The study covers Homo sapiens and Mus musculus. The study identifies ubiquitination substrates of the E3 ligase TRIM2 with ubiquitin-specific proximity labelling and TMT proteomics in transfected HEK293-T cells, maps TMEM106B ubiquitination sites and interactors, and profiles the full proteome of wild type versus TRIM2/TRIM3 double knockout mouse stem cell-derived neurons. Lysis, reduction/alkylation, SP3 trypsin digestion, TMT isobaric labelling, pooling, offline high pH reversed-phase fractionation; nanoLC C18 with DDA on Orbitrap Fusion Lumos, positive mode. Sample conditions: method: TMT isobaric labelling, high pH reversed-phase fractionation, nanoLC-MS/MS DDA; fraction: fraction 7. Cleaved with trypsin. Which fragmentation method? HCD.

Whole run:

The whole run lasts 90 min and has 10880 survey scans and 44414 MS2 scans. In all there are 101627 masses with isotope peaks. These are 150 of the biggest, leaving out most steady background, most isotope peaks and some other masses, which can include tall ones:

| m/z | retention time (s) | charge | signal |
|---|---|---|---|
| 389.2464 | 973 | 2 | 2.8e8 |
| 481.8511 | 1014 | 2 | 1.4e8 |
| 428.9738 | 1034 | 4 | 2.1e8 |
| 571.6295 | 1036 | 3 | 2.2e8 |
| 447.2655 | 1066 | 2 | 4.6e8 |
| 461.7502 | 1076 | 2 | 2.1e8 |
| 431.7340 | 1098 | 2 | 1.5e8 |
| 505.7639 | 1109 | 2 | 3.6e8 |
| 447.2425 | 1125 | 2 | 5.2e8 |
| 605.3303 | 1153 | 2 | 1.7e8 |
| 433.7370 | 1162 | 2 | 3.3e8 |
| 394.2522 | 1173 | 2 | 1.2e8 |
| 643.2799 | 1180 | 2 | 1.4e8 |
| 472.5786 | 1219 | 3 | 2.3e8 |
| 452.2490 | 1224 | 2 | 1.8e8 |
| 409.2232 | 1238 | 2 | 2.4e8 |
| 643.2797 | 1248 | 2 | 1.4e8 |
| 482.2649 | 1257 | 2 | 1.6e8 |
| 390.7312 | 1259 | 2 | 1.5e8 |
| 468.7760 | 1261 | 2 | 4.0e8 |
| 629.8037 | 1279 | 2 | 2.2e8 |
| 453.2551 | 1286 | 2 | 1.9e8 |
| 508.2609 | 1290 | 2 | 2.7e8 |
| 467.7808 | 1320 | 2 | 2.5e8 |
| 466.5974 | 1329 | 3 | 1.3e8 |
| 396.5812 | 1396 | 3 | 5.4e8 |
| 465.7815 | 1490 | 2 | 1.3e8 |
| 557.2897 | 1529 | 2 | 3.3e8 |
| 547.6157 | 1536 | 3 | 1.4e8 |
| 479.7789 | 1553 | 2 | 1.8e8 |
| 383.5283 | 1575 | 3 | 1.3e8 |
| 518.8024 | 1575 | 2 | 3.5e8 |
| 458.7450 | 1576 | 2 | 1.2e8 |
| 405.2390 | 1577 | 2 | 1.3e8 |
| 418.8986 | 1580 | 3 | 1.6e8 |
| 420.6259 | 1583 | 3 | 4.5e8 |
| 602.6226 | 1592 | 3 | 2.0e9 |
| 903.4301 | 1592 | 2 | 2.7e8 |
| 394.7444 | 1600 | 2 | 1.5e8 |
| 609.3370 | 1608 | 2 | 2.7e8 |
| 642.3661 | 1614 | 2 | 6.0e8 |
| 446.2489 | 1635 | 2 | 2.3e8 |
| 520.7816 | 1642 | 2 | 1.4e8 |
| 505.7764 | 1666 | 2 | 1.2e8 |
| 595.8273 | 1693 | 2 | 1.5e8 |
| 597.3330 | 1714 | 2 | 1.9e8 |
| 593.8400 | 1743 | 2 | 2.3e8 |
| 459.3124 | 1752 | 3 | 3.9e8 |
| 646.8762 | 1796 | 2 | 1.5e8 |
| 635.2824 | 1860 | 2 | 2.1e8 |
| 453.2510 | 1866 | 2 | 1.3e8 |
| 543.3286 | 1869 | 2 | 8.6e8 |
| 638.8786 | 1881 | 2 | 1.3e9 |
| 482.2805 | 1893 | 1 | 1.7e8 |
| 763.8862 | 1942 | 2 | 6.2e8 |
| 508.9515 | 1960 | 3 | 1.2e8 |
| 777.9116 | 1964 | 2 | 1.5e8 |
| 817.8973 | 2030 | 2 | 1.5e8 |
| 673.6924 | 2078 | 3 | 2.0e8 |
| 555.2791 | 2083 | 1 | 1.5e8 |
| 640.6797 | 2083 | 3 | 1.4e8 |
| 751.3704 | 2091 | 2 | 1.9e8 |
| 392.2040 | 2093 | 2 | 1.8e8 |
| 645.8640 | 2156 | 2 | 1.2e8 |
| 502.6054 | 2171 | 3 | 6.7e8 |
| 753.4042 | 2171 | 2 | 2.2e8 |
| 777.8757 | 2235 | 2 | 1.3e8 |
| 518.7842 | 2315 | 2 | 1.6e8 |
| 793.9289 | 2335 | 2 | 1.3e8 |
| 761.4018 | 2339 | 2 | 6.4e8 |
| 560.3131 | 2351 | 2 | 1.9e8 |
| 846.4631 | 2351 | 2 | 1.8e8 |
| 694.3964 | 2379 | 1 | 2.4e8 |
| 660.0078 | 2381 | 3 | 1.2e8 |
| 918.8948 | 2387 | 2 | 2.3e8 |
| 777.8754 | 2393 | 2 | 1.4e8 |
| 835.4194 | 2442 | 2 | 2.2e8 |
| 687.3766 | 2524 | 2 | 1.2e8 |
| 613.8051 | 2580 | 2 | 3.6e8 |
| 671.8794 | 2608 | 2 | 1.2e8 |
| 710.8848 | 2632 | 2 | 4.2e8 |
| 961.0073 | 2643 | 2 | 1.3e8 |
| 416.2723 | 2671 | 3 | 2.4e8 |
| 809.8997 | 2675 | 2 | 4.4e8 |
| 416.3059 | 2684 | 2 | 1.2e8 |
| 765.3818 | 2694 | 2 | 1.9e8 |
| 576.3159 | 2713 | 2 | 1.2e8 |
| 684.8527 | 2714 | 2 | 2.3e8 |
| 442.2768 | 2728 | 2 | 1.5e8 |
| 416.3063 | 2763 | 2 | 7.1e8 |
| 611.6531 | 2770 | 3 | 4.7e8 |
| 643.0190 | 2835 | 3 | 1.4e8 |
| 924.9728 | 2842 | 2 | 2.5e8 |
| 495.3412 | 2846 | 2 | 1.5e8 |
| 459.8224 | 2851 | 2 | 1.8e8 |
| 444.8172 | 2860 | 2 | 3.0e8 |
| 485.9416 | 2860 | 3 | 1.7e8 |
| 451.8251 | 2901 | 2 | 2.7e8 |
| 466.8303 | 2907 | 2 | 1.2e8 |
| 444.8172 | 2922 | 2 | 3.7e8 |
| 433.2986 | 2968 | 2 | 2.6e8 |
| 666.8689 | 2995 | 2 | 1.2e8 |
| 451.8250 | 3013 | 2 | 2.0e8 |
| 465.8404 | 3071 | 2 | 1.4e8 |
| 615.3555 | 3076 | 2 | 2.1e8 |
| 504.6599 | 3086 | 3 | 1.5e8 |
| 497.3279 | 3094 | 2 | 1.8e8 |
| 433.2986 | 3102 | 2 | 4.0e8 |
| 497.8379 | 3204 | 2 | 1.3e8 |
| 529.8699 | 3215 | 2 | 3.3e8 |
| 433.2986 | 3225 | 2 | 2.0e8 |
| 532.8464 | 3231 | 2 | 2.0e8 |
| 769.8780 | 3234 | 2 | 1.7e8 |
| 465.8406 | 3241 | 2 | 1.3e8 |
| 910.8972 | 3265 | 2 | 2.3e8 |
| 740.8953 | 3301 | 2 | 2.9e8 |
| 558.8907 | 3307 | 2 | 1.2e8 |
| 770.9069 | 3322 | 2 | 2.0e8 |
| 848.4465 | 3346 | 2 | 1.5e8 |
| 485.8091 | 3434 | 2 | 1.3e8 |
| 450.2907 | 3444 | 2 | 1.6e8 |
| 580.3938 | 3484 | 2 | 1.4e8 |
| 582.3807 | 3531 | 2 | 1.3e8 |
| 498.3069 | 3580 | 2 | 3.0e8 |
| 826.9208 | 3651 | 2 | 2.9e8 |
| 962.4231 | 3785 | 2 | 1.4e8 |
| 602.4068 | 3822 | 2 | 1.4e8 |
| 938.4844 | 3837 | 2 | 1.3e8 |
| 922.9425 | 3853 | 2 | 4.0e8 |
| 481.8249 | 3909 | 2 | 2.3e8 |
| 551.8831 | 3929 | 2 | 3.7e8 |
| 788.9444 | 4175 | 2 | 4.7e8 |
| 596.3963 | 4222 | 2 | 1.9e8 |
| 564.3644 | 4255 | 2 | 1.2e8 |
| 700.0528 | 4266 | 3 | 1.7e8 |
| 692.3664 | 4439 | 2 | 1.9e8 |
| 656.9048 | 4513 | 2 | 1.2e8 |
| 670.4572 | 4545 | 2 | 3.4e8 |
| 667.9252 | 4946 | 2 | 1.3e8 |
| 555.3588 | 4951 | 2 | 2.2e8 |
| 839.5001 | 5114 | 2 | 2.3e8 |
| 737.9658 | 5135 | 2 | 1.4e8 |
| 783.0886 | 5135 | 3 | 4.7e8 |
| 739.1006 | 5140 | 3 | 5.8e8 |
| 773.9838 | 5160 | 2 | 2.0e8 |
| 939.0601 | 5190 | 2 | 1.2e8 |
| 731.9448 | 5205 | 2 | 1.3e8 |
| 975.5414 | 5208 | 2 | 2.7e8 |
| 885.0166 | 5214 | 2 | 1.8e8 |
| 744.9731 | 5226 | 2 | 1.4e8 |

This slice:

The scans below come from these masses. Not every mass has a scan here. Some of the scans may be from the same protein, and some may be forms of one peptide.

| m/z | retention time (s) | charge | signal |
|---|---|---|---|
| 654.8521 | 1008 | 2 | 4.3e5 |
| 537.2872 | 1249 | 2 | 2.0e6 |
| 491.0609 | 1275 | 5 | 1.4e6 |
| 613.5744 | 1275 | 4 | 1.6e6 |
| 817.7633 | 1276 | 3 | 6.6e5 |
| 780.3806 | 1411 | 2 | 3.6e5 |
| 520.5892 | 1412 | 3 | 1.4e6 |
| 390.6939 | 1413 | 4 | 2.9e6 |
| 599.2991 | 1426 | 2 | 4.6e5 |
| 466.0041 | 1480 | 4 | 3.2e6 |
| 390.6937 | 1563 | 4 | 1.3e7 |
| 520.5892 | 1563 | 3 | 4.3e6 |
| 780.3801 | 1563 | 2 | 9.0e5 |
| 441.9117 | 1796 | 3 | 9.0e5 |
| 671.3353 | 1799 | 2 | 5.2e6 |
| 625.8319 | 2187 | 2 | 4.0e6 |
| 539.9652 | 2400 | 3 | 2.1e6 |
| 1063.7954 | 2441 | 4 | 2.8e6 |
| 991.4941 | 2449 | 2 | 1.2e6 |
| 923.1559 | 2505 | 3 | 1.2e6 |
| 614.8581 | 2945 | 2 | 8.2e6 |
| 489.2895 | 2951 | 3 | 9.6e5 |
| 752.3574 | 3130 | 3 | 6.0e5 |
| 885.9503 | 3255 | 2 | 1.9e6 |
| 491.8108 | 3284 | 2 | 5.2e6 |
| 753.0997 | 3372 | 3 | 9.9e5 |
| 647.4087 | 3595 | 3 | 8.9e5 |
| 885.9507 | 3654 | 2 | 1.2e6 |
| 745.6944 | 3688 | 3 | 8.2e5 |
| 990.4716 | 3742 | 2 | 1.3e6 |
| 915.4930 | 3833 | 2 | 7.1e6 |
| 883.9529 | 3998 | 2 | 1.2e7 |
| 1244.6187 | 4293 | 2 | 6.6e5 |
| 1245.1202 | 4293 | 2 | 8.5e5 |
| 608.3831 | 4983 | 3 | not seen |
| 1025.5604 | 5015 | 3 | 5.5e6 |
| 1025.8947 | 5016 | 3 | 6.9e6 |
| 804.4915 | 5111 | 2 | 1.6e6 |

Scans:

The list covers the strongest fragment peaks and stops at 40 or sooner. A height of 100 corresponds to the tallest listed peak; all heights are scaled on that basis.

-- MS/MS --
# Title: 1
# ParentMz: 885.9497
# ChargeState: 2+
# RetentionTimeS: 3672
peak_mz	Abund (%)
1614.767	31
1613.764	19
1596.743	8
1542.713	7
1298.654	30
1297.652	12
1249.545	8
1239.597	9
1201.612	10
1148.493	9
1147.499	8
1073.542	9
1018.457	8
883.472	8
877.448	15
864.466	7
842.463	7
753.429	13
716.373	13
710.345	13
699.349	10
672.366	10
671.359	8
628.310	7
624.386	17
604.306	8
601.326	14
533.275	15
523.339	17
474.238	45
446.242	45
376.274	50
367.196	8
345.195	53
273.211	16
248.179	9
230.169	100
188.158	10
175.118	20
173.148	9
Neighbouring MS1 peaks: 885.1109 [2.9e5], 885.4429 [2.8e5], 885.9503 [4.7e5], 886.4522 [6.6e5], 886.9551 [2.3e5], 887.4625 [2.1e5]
Putative peptide: (tmt)-DEPGAW(kyn)EETFK(tmt) [high]
Interpreted peaks:
y1	376.274
y2	523.339
y3	624.386
y4	753.429
y9	1297.652
b1	345.195
b2	474.238
b4	628.310
b5	699.349
b7	1018.457
b8	1147.499
y5-18	864.466
a2	446.242
cleaved tag	230.169
b8 13C	1148.493

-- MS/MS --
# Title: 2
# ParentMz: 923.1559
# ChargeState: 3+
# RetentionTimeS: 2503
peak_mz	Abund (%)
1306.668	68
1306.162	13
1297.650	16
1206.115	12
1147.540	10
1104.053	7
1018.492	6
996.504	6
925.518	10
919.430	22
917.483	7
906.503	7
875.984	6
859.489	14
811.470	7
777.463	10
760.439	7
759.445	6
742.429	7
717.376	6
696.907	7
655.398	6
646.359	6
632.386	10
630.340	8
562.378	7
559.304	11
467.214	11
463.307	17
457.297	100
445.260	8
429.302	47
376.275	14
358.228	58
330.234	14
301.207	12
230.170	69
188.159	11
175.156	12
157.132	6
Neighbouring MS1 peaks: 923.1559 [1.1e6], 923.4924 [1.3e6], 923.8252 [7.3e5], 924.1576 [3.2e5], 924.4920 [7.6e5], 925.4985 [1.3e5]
Putative peptide: (tmt)-QSNASSDVEVEEK(tmt)ETNVSK(tmt) [very high]
Interpreted peaks:
y1	376.275
y2	463.307
y3	562.378
y5	777.463
y6	906.503
y7(2+)	632.386
y8(2+)	696.907
b1	358.228
b2	445.260
b3	559.304
b4	630.340
b5	717.376
b7	919.430
b8	1018.492
b9	1147.540
y5-17	760.439
a1	330.234
prec-17(3+)	917.483
cleaved tag	230.170

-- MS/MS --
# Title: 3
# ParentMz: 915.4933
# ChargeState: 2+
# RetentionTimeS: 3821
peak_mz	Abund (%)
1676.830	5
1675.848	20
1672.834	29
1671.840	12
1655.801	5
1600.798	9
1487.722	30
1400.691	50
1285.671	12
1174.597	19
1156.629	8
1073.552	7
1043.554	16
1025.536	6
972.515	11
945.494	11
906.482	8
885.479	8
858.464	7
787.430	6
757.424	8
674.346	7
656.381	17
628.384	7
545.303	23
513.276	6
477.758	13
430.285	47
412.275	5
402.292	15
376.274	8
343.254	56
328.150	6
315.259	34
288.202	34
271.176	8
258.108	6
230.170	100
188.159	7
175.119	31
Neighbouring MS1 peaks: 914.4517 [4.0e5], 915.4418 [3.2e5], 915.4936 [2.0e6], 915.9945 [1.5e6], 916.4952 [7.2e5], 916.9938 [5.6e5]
Putative peptide: (tmt)-LSPETQSAIEQEIR [very high]
Interpreted peaks:
y1	175.119
y2	288.202
y4	545.303
y5	674.346
y6	787.430
y7	858.464
y8	945.494
y9	1073.552
y10	1174.597
y12	1400.691
y13	1487.722
b1	343.254
b2	430.285
b4	656.381
b5	757.424
b6	885.479
b7	972.515
b8	1043.554
b9	1156.629
b10	1285.671
y2-17	271.176
b2-18	412.275
b8-18	1025.536
a1	315.259
a2	402.292
a4	628.384
prec-18(2+)	906.482
int. EQ	258.108
int. PET	328.150
cleaved tag	230.170

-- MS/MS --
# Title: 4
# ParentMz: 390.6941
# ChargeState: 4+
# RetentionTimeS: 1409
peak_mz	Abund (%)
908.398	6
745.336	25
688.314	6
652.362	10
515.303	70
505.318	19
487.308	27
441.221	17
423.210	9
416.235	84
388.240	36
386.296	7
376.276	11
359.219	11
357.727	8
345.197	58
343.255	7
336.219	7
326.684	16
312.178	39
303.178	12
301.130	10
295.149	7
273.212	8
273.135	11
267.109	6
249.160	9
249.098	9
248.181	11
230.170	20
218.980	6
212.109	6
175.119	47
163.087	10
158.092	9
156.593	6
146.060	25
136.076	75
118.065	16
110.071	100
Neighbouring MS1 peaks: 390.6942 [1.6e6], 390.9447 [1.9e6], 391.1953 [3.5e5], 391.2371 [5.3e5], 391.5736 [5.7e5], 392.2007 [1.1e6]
Putative peptide: (tmt)-DAVHYGGW(kyn)EHR [high]
Interpreted peaks:
y1	175.119
y2	312.178
y2(2+)	156.593
y3	441.221
y5	688.314
y6	745.336
y7	908.398
b1	345.197
b2	416.235
b3	515.303
b4	652.362
b4(2+)	326.684
y1-17	158.092
y2-17	295.149
y3-18	423.210
y3-18(2+)	212.109
a2	388.240
a3	487.308
int. EH-18	249.098
int. EH	267.109
int. HY-28	273.135
int. HY	301.130
imm H	110.071
imm Y	136.076
cleaved tag	230.170

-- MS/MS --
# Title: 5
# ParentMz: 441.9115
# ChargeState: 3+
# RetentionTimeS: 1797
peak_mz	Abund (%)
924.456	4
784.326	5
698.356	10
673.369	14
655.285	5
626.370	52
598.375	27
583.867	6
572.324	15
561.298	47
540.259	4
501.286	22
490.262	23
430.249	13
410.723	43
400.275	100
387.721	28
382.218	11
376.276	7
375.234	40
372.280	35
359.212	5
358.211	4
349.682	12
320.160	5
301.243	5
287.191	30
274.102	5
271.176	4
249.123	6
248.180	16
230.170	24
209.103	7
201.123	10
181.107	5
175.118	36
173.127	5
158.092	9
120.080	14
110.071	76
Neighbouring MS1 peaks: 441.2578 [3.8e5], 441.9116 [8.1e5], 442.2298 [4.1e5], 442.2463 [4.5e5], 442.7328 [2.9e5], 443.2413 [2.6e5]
Putative peptide: (tmt)-GIPEHADSLR [very high]
Interpreted peaks:
y1	175.118
y3	375.234
y4	490.262
y5	561.298
y6	698.356
y6(2+)	349.682
y8	924.456
b1	287.191
b2	400.275
b4	626.370
b5(2+)	382.218
y1-17	158.092
y2-17	271.176
y3-17	358.211
a2	372.280
a4	598.375
int. SL-28	173.127
int. HA-28	181.107
int. SL	201.123
int. HA	209.103
int. ADS	274.102
imm H	110.071
cleaved tag	230.170

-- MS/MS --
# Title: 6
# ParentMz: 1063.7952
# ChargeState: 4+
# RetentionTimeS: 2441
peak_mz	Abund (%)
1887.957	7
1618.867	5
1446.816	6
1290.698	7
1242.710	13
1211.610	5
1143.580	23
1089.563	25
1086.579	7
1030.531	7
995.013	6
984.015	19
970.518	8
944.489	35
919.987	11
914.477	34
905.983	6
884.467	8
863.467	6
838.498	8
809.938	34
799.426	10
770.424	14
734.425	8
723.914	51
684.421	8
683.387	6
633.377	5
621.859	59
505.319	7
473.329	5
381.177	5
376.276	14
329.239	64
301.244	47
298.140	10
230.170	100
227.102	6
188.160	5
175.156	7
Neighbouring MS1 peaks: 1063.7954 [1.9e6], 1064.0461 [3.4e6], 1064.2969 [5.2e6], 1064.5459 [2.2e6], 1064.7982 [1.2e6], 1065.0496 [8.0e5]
Putative peptide: (tmt)-VPQESK(tmt)DPAEGNGAQPEATPGDGDK(tmt)PEETQEK(tmt) [very high]
Interpreted peaks:
y1	376.276
y2	505.319
y3	633.377
y4	734.425
y5	863.467
y7	1089.563
y8	1446.816
y8(2+)	723.914
y10	1618.867
y10(2+)	809.938
y13	1887.957
y13(2+)	944.489
y14(2+)	995.013
y15(2+)	1030.531
y17(2+)	1143.580
b1	329.239
b4	683.387
b5	770.424
b7	1242.710
b7(2+)	621.859
b13(2+)	884.467
b14(2+)	919.987
b15(2+)	984.015
a1	301.244
int. PE	227.102
int. PAE	298.140
int. PQESK(tmt)D	914.477
cleaved tag	230.170

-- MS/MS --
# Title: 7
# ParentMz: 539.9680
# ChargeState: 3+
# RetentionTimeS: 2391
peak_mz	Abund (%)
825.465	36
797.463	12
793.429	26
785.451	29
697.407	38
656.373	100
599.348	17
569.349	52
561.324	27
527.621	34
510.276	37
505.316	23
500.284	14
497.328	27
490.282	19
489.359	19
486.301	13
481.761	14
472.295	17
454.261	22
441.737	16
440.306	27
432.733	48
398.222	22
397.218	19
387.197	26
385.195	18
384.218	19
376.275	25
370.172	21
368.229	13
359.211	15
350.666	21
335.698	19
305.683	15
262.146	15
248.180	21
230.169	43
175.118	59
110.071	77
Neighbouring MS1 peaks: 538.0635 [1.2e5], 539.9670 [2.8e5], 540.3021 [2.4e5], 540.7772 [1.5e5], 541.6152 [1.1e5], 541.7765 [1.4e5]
Putative peptide: (tmt)-PLEQQHGVIPDR [very high]
Interpreted peaks:
y1	175.118
y3	387.197
y4	500.284
y5	599.348
y6	656.373
y7	793.429
y7(2+)	397.218
b2	440.306
b3	569.349
b4	697.407
b5	825.465
b6(2+)	481.761
b7(2+)	510.276
y3-17	370.172
imm H	110.071
cleaved tag	230.169

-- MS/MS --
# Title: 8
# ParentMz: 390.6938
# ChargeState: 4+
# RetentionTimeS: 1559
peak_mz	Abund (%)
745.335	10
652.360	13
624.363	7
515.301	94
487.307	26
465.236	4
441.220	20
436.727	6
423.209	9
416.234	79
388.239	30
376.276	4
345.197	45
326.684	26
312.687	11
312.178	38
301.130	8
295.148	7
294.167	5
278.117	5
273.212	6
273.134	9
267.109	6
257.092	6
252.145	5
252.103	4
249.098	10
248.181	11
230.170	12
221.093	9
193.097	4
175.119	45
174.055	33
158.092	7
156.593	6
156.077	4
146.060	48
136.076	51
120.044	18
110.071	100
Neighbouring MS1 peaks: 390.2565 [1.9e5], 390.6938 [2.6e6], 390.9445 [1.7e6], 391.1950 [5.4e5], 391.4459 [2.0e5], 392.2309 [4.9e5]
Same precursor as scan 4, but 3 min later. The peaks in common include scan 4's b3, b4, b4(2+), y1, y2, y2(2+), y3 and y6.
Putative peptide: (tmt)-DAVHYGGW(kyn)EHR [high]
Interpreted peaks:
y1	175.119
y2	312.178
y2(2+)	156.593
y3	441.220
y6	745.335
b1	345.197
b2	416.234
b3	515.301
b4	652.360
b4(2+)	326.684
b6(2+)	436.727
b7(2+)	465.236
y1-17	158.092
y2-18	294.167
y2-17	295.148
y3-18	423.209
a2	388.239
a3	487.307
a4	624.363
int. YG-28	193.097
int. YG	221.093
int. EH-18	249.098
int. EH	267.109
int. HY-28	273.134
int. HY	301.130
imm H	110.071
imm Y	136.076
cleaved tag	230.170

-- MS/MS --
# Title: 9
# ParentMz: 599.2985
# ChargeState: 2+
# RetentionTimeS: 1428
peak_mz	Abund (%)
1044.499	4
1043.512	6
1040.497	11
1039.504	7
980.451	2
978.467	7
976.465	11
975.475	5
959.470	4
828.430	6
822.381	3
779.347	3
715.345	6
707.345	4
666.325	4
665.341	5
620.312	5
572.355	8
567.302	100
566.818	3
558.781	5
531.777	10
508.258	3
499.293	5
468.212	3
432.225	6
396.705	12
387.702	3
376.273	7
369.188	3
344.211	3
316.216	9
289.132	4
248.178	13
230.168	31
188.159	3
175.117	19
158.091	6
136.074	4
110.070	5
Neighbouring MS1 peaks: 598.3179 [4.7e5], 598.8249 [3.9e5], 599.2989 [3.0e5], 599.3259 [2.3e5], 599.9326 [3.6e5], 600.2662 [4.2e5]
Putative peptide: (tmt)-NM(ox)SSGGLMR [high]
Interpreted peaks:
y1	175.117
y6	620.312
y7	707.345
b1	344.211
b6	779.347
y1-17	158.091
y2-17	289.132
b7-64	828.430
b8-64	959.470
a1	316.216
cleaved tag	230.168

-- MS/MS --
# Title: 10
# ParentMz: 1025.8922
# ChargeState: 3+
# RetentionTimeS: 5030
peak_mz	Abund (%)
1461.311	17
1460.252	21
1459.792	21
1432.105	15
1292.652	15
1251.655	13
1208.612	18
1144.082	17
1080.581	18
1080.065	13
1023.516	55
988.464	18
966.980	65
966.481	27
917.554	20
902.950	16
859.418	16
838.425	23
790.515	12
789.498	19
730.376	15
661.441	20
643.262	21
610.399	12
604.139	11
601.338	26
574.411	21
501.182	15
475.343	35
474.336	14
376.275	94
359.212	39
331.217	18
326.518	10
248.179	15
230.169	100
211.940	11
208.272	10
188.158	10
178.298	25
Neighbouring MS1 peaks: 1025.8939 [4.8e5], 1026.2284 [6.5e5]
Putative peptide: (tmt)-ELEEEEAEK(tmt)EEQ(deam)LLQQSVVK(tmt) [low]; (tmt)-ELEEEEAEK(tmt)EEQLLQQSVVK(tmt) picked at isotope +1 [very low]
Interpreted peaks, assuming the first:
y1	376.275
y2	475.343
y3	574.411
y4	661.441
y5	789.498
y6	917.554
b1	359.212
b3	601.338
b4	730.376
b5	859.418
b6	988.464
b12(2+)	966.980
b13(2+)	1023.516
b14(2+)	1080.065
b15(2+)	1144.082
b18-17(2+)	1292.652
a1	331.217
cleaved tag	230.169

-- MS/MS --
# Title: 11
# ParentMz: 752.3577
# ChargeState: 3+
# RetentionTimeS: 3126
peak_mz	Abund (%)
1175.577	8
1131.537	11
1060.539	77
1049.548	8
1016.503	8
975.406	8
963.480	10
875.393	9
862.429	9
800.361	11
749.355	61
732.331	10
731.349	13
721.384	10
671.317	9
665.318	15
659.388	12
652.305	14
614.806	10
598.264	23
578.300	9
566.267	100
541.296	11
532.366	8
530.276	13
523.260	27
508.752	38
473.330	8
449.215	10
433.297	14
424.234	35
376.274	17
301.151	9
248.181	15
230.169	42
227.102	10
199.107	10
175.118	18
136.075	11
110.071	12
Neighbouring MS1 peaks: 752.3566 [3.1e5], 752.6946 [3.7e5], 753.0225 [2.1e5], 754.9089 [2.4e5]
Putative peptide: (tmt)-DRGPM(ox)YDDPTLPEGW(kyn)TR [moderate]; (tmt)-DRGP(ox)MYDDPTLPEGW(kyn)TR [very low]
Interpreted peaks, assuming the first:
y1	175.118
y4	523.260
y5	652.305
y6	749.355
y8	963.480
y9	1060.539
b8(2+)	598.264
y3-17	449.215
y6-18	731.349
y6-17	732.331
b3-17	541.296
b7-64	1016.503
int. PT	199.107
int. PE	227.102
imm Y	136.075
cleaved tag	230.169

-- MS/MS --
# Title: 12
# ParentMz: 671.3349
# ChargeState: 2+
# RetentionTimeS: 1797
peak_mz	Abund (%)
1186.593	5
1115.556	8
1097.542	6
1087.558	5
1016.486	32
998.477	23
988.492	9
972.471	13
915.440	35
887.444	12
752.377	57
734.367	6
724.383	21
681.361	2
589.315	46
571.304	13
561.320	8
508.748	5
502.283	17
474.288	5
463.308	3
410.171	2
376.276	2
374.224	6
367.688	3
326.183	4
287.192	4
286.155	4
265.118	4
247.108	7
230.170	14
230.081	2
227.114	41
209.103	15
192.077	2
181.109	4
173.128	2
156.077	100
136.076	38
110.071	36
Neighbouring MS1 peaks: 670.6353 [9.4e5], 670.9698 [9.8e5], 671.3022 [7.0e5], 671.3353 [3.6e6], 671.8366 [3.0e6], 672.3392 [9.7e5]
Putative peptide: (tmt)-GSQSYYTVAH [very high]
Interpreted peaks:
y1	156.077
y2	227.114
y3	326.183
b1	287.192
b2	374.224
b3	502.283
b4	589.315
b5	752.377
b6	915.440
b7	1016.486
b8	1115.556
b9	1186.593
y2-18	209.103
b4-18	571.304
b5-18	734.367
b7-18	998.477
b8-18	1097.542
a3	474.288
a4	561.320
a5	724.383
a6	887.444
a7	988.492
a8	1087.558
int. YT-18	247.108
int. YT	265.118
imm H	110.071
imm Y	136.076
cleaved tag	230.170

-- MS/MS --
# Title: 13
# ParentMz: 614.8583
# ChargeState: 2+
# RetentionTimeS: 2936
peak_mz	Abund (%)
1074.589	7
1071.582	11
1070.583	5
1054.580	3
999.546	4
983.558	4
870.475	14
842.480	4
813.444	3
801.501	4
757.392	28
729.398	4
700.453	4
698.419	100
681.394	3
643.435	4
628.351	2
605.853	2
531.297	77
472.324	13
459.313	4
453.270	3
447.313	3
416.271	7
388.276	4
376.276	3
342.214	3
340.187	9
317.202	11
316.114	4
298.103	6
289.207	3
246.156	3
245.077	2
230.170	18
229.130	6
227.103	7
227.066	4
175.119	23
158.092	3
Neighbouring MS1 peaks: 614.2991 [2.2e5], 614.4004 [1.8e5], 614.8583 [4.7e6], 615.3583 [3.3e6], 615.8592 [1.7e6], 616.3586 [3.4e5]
Putative peptide: (tmt)-SVDPEIIAR [very high]
Interpreted peaks:
y1	175.119
y2	246.156
y4	472.324
y6	698.419
y7	813.444
b1	317.202
b2	416.271
b3	531.297
b4	628.351
b5	757.392
b6	870.475
b7	983.558
y1-17	158.092
y2-17	229.130
y3-17	342.214
y6-17	681.394
a1	289.207
a2	388.276
a5	729.398
a6	842.480
prec-18(2+)	605.853
int. PE	227.103
int. PEI	340.187
int. PEII	453.270
cleaved tag	230.170

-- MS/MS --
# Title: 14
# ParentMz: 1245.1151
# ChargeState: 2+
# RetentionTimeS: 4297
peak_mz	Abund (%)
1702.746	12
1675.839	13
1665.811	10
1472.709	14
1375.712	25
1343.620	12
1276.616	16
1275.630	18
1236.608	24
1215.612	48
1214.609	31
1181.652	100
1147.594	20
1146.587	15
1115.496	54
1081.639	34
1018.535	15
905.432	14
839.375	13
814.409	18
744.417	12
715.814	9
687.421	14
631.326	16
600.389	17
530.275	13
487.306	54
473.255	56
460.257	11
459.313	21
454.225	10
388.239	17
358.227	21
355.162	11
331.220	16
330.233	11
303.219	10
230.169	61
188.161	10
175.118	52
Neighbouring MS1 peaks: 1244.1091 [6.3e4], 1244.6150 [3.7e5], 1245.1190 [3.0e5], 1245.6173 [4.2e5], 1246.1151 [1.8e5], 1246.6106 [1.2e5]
Putative peptide: (tmt)-QDGTLC(cam)LQ(deam)EPGVFPQEVADR [very high]
Interpreted peaks:
y1	175.118
y4	460.257
y7	814.409
y11	1214.609
y13	1472.709
b1	358.227
b2	473.255
b3	530.275
b4	631.326
b5	744.417
b8	1146.587
b9	1275.630
b13	1675.839
a1	330.233
prec-17(2+)	1236.608
int. PQE	355.162
cleaved tag	230.169
b8 13C	1147.594

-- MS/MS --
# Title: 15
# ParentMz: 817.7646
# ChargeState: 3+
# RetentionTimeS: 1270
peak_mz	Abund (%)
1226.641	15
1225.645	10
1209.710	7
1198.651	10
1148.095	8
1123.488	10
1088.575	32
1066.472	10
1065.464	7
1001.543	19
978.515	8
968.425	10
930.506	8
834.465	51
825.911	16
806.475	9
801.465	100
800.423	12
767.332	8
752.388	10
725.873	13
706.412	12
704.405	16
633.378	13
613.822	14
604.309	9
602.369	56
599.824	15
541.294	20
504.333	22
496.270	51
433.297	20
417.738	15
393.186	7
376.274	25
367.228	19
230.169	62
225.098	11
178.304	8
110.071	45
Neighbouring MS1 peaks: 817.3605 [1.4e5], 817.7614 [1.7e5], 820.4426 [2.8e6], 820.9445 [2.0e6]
Putative peptide: (tmt)-HEPLQPSAHHSAEPAEAGK(tmt) [very high]
Interpreted peaks:
y1	376.274
y2	433.297
y3	504.333
y4	633.378
y5	704.405
y6	801.465
y7	930.506
y8	1001.543
y9	1088.575
y10	1225.645
y17(2+)	978.515
b1	367.228
b2	496.270
b4	706.412
b5	834.465
b5(2+)	417.738
b9	1226.641
b9(2+)	613.822
b11(2+)	725.873
b13(2+)	825.911
y10-18(2+)	604.309
b12-18(2+)	752.388
a5	806.475
a9	1198.651
int. HS	225.098
int. PSAH	393.186
imm H	110.071
cleaved tag	230.169

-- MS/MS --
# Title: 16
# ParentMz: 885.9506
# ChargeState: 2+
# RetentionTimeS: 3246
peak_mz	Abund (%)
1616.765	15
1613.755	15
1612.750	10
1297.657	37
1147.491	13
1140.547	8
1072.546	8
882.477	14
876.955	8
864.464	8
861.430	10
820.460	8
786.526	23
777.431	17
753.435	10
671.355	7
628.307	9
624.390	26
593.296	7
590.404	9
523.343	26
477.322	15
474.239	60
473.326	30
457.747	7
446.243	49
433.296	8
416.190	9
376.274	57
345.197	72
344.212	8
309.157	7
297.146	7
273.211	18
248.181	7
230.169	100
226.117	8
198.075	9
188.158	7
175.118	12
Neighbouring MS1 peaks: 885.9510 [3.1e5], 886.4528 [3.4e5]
The same precursor as scan 1, but 7 min earlier. Recurring here: scan 1's b1, b2, b4, y1, y2, y3, y4 and y9.
Putative peptide: (tmt)-DEPGAW(kyn)EETFK(tmt) [high]
Interpreted peaks:
y1	376.274
y2	523.343
y3	624.390
y4	753.435
y5	882.477
y6	1072.546
y9	1297.657
b1	345.197
b2	474.239
b4	628.307
y5-18	864.464
a2	446.243
int. PGA	226.117
int. PGAW(kyn)	416.190
cleaved tag	230.169

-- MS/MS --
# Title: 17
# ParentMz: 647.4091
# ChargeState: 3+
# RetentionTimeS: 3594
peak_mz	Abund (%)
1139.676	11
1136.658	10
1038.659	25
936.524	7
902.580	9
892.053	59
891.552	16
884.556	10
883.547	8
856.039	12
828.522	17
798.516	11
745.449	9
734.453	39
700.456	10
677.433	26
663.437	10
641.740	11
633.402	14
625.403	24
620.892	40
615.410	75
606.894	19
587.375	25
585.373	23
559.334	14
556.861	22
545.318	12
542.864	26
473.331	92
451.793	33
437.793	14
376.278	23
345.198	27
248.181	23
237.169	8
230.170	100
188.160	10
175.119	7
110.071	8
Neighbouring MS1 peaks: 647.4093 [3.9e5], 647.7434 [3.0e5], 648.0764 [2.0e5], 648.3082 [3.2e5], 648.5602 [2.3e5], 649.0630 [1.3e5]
Putative peptide: (tmt)-DLSK(tmt)PIGALNPK(tmt) [very high]
Interpreted peaks:
y1	376.278
y2	473.331
y2(2+)	237.169
y3	587.375
y4	700.456
y6	828.522
y8	1038.659
y11(2+)	798.516
b1	345.198
b3	545.318
b4	902.580
b4(2+)	451.793
b6(2+)	556.861
b7(2+)	585.373
b8(2+)	620.892
b9(2+)	677.433
b10(2+)	734.453
b4-18	884.556
prec-17(3+)	641.740
cleaved tag	230.170

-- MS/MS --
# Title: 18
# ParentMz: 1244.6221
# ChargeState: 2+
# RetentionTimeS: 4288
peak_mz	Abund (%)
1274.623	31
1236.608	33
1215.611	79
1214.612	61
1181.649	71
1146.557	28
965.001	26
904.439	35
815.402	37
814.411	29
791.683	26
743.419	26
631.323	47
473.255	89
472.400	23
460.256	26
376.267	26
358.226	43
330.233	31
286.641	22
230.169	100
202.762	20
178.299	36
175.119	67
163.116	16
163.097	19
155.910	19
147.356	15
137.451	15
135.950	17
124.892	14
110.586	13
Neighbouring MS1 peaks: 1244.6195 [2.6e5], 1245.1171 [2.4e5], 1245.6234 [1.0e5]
Against scan 14, the neutral mass is about 0.99 Da lighter. The peaks in common include scan 14's b1, b2, b4, y1, y4, y7 and y11. Shifted by that mass: that scan's b9 to 1274.623.
Putative peptide: (tmt)-QDGTLC(cam)LQEPGVFPQEVADR [high]
Interpreted peaks:
y1	175.119
y4	460.256
y7	814.411
y11	1214.612
b1	358.226
b2	473.255
b4	631.323
b6	904.439
b9	1274.623
a1	330.233
cleaved tag	230.169
y11 13C	1215.611

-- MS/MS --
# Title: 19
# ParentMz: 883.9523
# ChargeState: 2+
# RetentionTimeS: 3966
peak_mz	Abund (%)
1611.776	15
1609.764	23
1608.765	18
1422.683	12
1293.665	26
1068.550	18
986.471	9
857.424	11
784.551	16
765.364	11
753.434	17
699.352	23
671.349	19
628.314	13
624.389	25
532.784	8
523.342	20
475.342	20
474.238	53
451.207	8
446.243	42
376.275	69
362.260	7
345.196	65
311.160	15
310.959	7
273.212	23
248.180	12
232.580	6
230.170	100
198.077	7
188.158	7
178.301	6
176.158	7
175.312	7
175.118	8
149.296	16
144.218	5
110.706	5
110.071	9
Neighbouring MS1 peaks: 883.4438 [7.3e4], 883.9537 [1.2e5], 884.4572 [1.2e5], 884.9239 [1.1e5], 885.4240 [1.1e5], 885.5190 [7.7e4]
Against scan 1, the neutral mass is about 3.99 Da lighter. Shared peaks include that scan's b1, b2, b4, b5, y1, y2, y3 and y4. Moved by the same mass: that scan's y9 to 1293.665.
Putative peptide: (tmt)-DEPGAWEETFK(tmt) [very high]
Interpreted peaks:
y1	376.275
y2	523.342
y3	624.389
y4	753.434
y6	1068.550
y9	1293.665
b1	345.196
b2	474.238
b4	628.314
b5	699.352
a2	446.243
cleaved tag	230.170

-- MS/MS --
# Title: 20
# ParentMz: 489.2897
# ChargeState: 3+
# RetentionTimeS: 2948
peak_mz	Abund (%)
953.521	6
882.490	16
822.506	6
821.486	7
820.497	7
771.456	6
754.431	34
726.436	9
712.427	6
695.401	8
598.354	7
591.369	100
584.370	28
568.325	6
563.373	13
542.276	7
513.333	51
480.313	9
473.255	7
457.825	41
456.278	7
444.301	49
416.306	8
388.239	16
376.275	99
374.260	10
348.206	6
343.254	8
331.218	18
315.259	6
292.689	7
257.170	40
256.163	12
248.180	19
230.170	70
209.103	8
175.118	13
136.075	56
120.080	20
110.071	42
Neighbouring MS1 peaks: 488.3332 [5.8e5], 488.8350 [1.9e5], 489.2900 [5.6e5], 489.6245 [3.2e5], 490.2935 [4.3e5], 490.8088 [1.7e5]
Putative peptide: (tmt)-TLFYQAHK(tmt) [very high]
Interpreted peaks:
y1	376.275
y2	513.333
y2(2+)	257.170
y3	584.370
y3(2+)	292.689
y4	712.427
y7(2+)	568.325
b1	331.218
b2	444.301
b3	591.369
b4	754.431
b5	882.490
b6	953.521
y4-17	695.401
y4-17(2+)	348.206
a2	416.306
a3	563.373
a4	726.436
int. AH	209.103
imm H	110.071
imm F	120.080
imm Y	136.075
cleaved tag	230.170

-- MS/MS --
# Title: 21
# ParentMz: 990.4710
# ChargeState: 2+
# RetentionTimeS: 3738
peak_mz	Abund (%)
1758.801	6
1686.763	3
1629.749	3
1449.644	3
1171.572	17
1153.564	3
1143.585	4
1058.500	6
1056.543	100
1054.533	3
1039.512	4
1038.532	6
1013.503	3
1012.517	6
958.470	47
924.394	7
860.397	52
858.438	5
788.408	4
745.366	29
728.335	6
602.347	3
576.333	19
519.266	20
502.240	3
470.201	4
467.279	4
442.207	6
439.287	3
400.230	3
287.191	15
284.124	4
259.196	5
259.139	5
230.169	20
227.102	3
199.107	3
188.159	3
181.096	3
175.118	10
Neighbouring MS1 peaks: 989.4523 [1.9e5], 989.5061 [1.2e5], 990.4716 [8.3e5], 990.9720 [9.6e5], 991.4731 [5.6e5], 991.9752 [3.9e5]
Putative peptide: (tmt)-GPM(ox)YDDPTLPEGWTR [very high]
Interpreted peaks:
y1	175.118
y4	519.266
y6	745.366
y7	858.438
y9	1056.543
y10	1171.572
b1	287.191
b6	924.394
y2-17	259.139
y4-17	502.240
y6-17	728.335
y9-18	1038.532
y9-17	1039.512
y10-18	1153.564
y14-64	1629.749
b3-64	467.279
b6-64	860.397
b8-64	1058.500
b13-18	1686.763
a1	259.196
prec-64(2+)	958.470
int. PT-18	181.096
int. PT	199.107
int. PE	227.102
int. PEG	284.124
int. PEGW	470.201
cleaved tag	230.169

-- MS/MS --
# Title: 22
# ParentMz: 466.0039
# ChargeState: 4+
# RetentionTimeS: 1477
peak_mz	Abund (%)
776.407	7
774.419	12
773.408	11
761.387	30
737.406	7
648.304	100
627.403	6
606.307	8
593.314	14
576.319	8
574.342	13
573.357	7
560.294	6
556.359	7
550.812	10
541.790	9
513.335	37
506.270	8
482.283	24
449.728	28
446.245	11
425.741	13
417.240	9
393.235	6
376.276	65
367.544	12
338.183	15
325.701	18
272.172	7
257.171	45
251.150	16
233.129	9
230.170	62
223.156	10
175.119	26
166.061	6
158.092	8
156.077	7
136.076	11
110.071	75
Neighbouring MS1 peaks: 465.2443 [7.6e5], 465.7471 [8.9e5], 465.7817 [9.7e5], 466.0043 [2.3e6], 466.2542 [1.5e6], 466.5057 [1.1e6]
Putative peptide: (tmt)-SESDIHLAEHHK(tmt) [very high]
Interpreted peaks:
y1	376.276
y2	513.335
y2(2+)	257.171
y3(2+)	325.701
y5(2+)	425.741
y6(2+)	482.283
y7(2+)	550.812
y7(3+)	367.544
b2	446.245
b4	648.304
b5	761.387
b6(2+)	449.728
b7(2+)	506.270
b8(2+)	541.790
b9(2+)	606.307
int. IH-28	223.156
int. IH	251.150
imm H	110.071
cleaved tag	230.170

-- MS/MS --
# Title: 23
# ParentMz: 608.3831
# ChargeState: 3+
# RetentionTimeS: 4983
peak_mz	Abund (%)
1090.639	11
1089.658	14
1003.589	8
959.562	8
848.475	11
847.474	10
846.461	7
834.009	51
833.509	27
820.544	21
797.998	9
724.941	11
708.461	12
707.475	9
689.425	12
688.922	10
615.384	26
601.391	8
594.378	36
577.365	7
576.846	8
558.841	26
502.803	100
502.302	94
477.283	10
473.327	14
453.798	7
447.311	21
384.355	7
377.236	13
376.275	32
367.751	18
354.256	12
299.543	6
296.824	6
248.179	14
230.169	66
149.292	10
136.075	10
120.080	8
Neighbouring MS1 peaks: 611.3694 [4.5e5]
Putative peptide: (tmt)-FK(tmt)PGDLIFAK(tmt) [very high]
Interpreted peaks:
y1	376.275
y2	447.311
y3	594.378
y4	707.475
y5	820.544
y8	1089.658
b1	377.236
b2(2+)	367.751
b5	1003.589
b5(2+)	502.302
b6(2+)	558.841
b7(2+)	615.384
b8(2+)	688.922
imm F	120.080
cleaved tag	230.169
b5(2+) 13C	502.803
b8(2+) 13C	689.425

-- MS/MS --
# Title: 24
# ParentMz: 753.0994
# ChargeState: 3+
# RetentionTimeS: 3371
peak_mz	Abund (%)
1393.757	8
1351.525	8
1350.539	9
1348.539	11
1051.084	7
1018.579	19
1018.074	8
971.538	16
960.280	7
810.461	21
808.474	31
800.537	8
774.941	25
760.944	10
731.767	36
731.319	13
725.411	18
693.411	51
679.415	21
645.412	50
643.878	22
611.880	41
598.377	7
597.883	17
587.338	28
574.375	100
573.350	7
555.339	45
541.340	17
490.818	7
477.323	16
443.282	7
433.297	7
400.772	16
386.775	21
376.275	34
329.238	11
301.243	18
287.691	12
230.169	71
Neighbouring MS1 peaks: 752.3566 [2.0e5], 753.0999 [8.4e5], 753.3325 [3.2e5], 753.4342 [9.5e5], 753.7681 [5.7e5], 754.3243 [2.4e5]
Putative peptide: (tmt)-VNK(tmt)PM(ox)ELYYAPTK(tmt) [very high]
Interpreted peaks:
y1	376.275
y2	477.323
y3	574.375
y3(2+)	287.691
y4	645.412
y5	808.474
y6	971.538
b1	329.238
b2	443.282
b3	800.537
b3(2+)	400.772
b6(2+)	587.338
b7(2+)	643.878
b8(2+)	725.411
y10-64	1393.757
a1	301.243
prec-64(3+)	731.767
cleaved tag	230.169

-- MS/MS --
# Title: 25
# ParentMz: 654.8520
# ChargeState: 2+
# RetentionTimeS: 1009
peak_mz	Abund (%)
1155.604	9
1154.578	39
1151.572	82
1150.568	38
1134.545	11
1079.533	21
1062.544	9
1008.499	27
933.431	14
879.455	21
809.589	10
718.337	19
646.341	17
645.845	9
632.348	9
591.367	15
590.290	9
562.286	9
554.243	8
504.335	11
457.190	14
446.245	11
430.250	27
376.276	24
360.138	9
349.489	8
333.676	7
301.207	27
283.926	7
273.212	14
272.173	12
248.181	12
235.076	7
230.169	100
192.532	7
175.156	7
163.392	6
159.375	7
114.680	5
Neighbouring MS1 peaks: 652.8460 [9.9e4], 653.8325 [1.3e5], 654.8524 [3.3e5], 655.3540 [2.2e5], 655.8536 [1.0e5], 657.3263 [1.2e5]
Putative peptide: (tmt)-AEC(cam)QSQK(tmt) [very high]
Interpreted peaks:
y1	376.276
y2	504.335
y3	591.367
y5	879.455
y6	1008.499
b1	301.207
b2	430.250
b4	718.337
b6	933.431
a1	273.212
a3	562.286
prec-18(2+)	645.845
prec-17(2+)	646.341
cleaved tag	230.169

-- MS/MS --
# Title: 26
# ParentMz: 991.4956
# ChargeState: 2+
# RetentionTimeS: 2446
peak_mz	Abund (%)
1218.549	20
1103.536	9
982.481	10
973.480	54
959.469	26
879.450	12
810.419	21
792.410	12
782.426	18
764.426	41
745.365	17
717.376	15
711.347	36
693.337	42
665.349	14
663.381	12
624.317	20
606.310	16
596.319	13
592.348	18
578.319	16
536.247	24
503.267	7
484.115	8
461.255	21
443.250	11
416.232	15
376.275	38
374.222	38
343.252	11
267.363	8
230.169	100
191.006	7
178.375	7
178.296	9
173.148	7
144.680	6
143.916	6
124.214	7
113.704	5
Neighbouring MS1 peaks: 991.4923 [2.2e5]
Putative peptide: (tmt)-GESNQMNLDTASEK(tmt) [very high]
Interpreted peaks:
y1	376.275
y3	592.348
y4	663.381
y5	764.426
y6	879.450
b2	416.232
b3	503.267
b5	745.365
b8	1103.536
b9	1218.549
prec-18(2+)	982.481
cleaved tag	230.169

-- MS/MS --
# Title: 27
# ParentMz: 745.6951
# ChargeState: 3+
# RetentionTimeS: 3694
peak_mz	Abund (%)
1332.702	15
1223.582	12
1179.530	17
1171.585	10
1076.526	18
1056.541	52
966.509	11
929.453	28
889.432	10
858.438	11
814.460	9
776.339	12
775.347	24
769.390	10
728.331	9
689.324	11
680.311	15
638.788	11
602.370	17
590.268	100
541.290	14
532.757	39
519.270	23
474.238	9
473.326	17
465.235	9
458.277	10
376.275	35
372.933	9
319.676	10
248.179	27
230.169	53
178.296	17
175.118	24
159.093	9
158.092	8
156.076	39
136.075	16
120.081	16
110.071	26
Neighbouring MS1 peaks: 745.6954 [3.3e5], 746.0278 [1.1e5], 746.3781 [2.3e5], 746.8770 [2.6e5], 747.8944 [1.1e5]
Relative to scan 21, this peptide measures about 255.14 Da heavier. The peaks in common include that scan's y1, y4, y7, y9 and y10. Shifted by that mass: that scan's b6 to 1179.530 (b8 here).
Putative peptide: (tmt)-DRGPMYDDPTLPEGWTR [high]
Interpreted peaks:
y1	175.118
y4	519.270
y7	858.438
y9	1056.541
y10	1171.585
b7(2+)	532.757
b8	1179.530
b8(2+)	590.268
b9(2+)	638.788
b10(2+)	689.324
y1-17	158.092
y6-17	728.331
b3-17	541.290
b4-17(2+)	319.676
b5-17	769.390
b10-18(2+)	680.311
imm Y	136.075
imm W	159.093
cleaved tag	230.169

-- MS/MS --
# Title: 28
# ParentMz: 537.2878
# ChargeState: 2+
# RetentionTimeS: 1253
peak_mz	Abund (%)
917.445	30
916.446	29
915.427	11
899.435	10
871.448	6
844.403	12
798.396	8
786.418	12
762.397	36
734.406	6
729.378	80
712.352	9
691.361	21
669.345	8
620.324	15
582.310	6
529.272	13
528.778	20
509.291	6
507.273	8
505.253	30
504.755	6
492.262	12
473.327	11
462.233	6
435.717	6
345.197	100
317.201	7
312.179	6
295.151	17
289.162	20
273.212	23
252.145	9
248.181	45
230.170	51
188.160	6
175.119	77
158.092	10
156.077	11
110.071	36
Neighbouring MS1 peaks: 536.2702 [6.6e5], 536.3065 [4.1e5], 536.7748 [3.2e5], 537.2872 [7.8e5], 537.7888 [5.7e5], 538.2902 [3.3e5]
Putative peptide: (tmt)-N(deam)FQAAHR [very high]
Interpreted peaks:
y1	175.119
y2	312.179
y5	582.310
y6	729.378
b1	345.197
b2	492.262
b3	620.324
b4	691.361
b5	762.397
y1-17	158.092
y2-17	295.151
y6-17	712.352
a1	317.201
a5	734.406
prec-17(2+)	528.778
imm H	110.071
cleaved tag	230.170

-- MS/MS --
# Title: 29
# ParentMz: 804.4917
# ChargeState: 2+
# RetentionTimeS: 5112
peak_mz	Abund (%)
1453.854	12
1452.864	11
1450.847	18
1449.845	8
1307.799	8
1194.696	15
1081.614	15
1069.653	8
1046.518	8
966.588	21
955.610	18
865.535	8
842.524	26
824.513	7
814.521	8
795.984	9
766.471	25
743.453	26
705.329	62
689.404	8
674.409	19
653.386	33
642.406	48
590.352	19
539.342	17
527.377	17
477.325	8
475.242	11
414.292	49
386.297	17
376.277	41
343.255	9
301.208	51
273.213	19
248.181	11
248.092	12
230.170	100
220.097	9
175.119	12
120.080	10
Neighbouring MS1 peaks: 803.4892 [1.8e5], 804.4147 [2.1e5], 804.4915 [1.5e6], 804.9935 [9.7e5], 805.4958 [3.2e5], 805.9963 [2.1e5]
Putative peptide: (tmt)-AIIDTVINYK(tmt) [very high]
Interpreted peaks:
y1	376.277
y2	539.342
y3	653.386
y4	766.471
y5	865.535
y6	966.588
y7	1081.614
y8	1194.696
y9	1307.799
b1	301.208
b2	414.292
b3	527.377
b4	642.406
b5	743.453
b6	842.524
b7	955.610
b8	1069.653
b6-18	824.513
a1	273.213
a2	386.297
prec-17(2+)	795.984
cleaved tag	230.170

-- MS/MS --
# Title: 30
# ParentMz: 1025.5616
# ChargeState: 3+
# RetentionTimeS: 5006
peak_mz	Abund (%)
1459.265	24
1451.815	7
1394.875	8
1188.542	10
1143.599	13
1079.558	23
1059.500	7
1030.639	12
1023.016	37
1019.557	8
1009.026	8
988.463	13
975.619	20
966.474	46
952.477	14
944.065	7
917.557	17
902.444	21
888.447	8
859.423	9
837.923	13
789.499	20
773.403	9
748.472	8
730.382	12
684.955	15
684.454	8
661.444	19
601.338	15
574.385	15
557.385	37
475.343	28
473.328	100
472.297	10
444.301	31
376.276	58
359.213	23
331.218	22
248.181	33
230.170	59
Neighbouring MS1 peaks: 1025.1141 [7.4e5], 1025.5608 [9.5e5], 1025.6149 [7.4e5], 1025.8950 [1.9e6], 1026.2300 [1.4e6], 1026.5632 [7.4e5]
Putative peptide: (tmt)-ELEEEEAEK(tmt)EEQLLQQSVVK(tmt) [very high]
Interpreted peaks:
y1	376.276
y2	475.343
y4	661.444
y5	789.499
y6	917.557
y7	1030.639
y12(2+)	944.065
b1	359.213
b2	472.297
b3	601.338
b4	730.382
b5	859.423
b6	988.463
b7	1059.500
b8	1188.542
b9(2+)	773.403
b10(2+)	837.923
b11(2+)	902.444
b12(2+)	966.474
b13(2+)	1023.016
b14(2+)	1079.558
y3-17	557.385
a1	331.218
a2	444.301
prec-18(3+)	1019.557
cleaved tag	230.170

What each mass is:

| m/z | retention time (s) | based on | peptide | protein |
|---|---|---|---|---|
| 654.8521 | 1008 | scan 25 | (tmt)-AEC(cam)QSQK(tmt) | Xrn1 |
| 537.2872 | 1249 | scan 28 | (tmt)-N(deam)FQAAHR | Psip1 |
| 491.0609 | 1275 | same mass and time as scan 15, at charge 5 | (tmt)-HEPLQPSAHHSAEPAEAGK(tmt) | Mecp2 |
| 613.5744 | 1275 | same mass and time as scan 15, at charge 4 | (tmt)-HEPLQPSAHHSAEPAEAGK(tmt) | Mecp2 |
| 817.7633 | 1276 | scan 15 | (tmt)-HEPLQPSAHHSAEPAEAGK(tmt) | Mecp2 |
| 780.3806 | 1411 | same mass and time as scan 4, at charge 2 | (tmt)-DAVHYGGW(kyn)EHR | Ganab |
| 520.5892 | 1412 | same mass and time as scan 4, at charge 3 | (tmt)-DAVHYGGW(kyn)EHR | Ganab |
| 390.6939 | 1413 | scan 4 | (tmt)-DAVHYGGW(kyn)EHR | Ganab |
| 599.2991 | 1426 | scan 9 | (tmt)-NM(ox)SSGGLMR | Nbea |
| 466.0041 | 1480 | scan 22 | (tmt)-SESDIHLAEHHK(tmt) | Nbea |
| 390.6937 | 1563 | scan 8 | (tmt)-DAVHYGGW(kyn)EHR | Ganab |
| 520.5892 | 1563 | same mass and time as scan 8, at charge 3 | (tmt)-DAVHYGGW(kyn)EHR | Ganab |
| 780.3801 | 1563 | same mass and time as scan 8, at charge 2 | (tmt)-DAVHYGGW(kyn)EHR | Ganab |
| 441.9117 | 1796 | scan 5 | (tmt)-GIPEHADSLR | Ganab |
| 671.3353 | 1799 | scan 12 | (tmt)-GSQSYYTVAH | Smarca2 |
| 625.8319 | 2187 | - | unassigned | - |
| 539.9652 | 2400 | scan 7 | (tmt)-PLEQQHGVIPDR | Xrn1 |
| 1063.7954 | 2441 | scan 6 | (tmt)-VPQESK(tmt)DPAEGNGAQPEATPGDGDK(tmt)PEETQEK(tmt) | Ganab |
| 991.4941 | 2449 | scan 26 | (tmt)-GESNQMNLDTASEK(tmt) | Rnf2 |
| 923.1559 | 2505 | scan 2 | (tmt)-QSNASSDVEVEEK(tmt)ETNVSK(tmt) | Psip1 |
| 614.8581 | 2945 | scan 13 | (tmt)-SVDPEIIAR | Yme1l1 |
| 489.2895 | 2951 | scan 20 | (tmt)-TLFYQAHK(tmt) | Ganab |
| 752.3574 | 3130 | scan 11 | (tmt)-DRGPM(ox)YDDPTLPEGW(kyn)TR (site uncertain) | Mecp2 |
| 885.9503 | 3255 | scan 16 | (tmt)-DEPGAW(kyn)EETFK(tmt) | Ganab |
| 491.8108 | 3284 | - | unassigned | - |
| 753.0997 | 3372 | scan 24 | (tmt)-VNK(tmt)PM(ox)ELYYAPTK(tmt) | Rnf2 |
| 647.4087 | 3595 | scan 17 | (tmt)-DLSK(tmt)PIGALNPK(tmt) | Nbea (or a close relative) |
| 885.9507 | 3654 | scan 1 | (tmt)-DEPGAW(kyn)EETFK(tmt) | Ganab |
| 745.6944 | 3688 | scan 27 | (tmt)-DRGPMYDDPTLPEGWTR | Mecp2 |
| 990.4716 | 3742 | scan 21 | (tmt)-GPM(ox)YDDPTLPEGWTR | Mecp2 |
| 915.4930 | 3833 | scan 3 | (tmt)-LSPETQSAIEQEIR | Yme1l1 |
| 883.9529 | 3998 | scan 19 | (tmt)-DEPGAWEETFK(tmt) | Ganab |
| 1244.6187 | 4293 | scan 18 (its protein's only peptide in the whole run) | (tmt)-QDGTLC(cam)LQEPGVFPQEVADR | Zyg11b (rests on one peptide) |
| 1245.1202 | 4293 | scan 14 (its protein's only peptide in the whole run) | (tmt)-QDGTLC(cam)LQ(deam)EPGVFPQEVADR | Zyg11b (rests on one peptide) |
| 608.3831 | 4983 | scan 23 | (tmt)-FK(tmt)PGDLIFAK(tmt) | Psip1 |
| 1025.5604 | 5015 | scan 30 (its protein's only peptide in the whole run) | (tmt)-ELEEEEAEK(tmt)EEQLLQQSVVK(tmt) | Pdcl3 (rests on one peptide) |
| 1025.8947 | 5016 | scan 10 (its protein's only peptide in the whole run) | (tmt)-ELEEEEAEK(tmt)EEQ(deam)LLQQSVVK(tmt) (only a guess) | Pdcl3, if the peptide is right (rests on one peptide) |
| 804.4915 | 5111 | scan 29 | (tmt)-AIIDTVINYK(tmt) | Smarca2 |

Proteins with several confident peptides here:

- Scans 1, 4, 5, 6, 8, 16, 19 and 20: 5 peptides of Neutral alpha-glucosidase AB (Ganab, Q8BHN3). These scans cover residues 186-217, 221-231, 258-267, 559-569 and 713-720 of its 944 residues.
- Scans 2, 23 and 28: 3 peptides of PC4 and SFRS1-interacting protein (Psip1, Q99JF8). These scans cover residues 5-14, 101-119 and 291-297 of its 528 residues.
- Scans 3 and 13: 2 peptides of ATP-dependent zinc metalloprotease YME1L1 (Yme1l1, O88967). These scans cover residues 470-478 and 651-664 of its 715 residues.
- Scans 7 and 25: 2 peptides of 5'-3' exoribonuclease 1 (Xrn1, P97789). These scans cover residues 1088-1099 and 1299-1305 of its 1719 residues.
- Scans 9, 17 and 22: 3 peptides of Neurobeachin (Nbea, Q9EPN1). These scans cover residues 410-421, 1451-1459 and 2332-2343 of its 2936 residues. 1 of the peptides could also come from a close relative.
- Scans 11, 15, 21 and 27: 3 peptides of Methyl-CpG-binding protein 2 (Mecp2, Q9Z2D6). These scans cover residues 43-61 and 90-106 of its 484 residues.
- Scans 12 and 29: 2 peptides of SWI/SNF-related matrix-associated actin-dependent regulator of chromatin subfamily A member 2 (Smarca2, Q6DIC0). These scans cover residues 702-711 and 1394-1403 of its 1577 residues.
- Scans 24 and 26: 2 peptides of E3 ubiquitin-protein ligase RING2 (Rnf2, Q9CQJ4). These scans cover residues 276-289 and 321-333 of its 336 residues.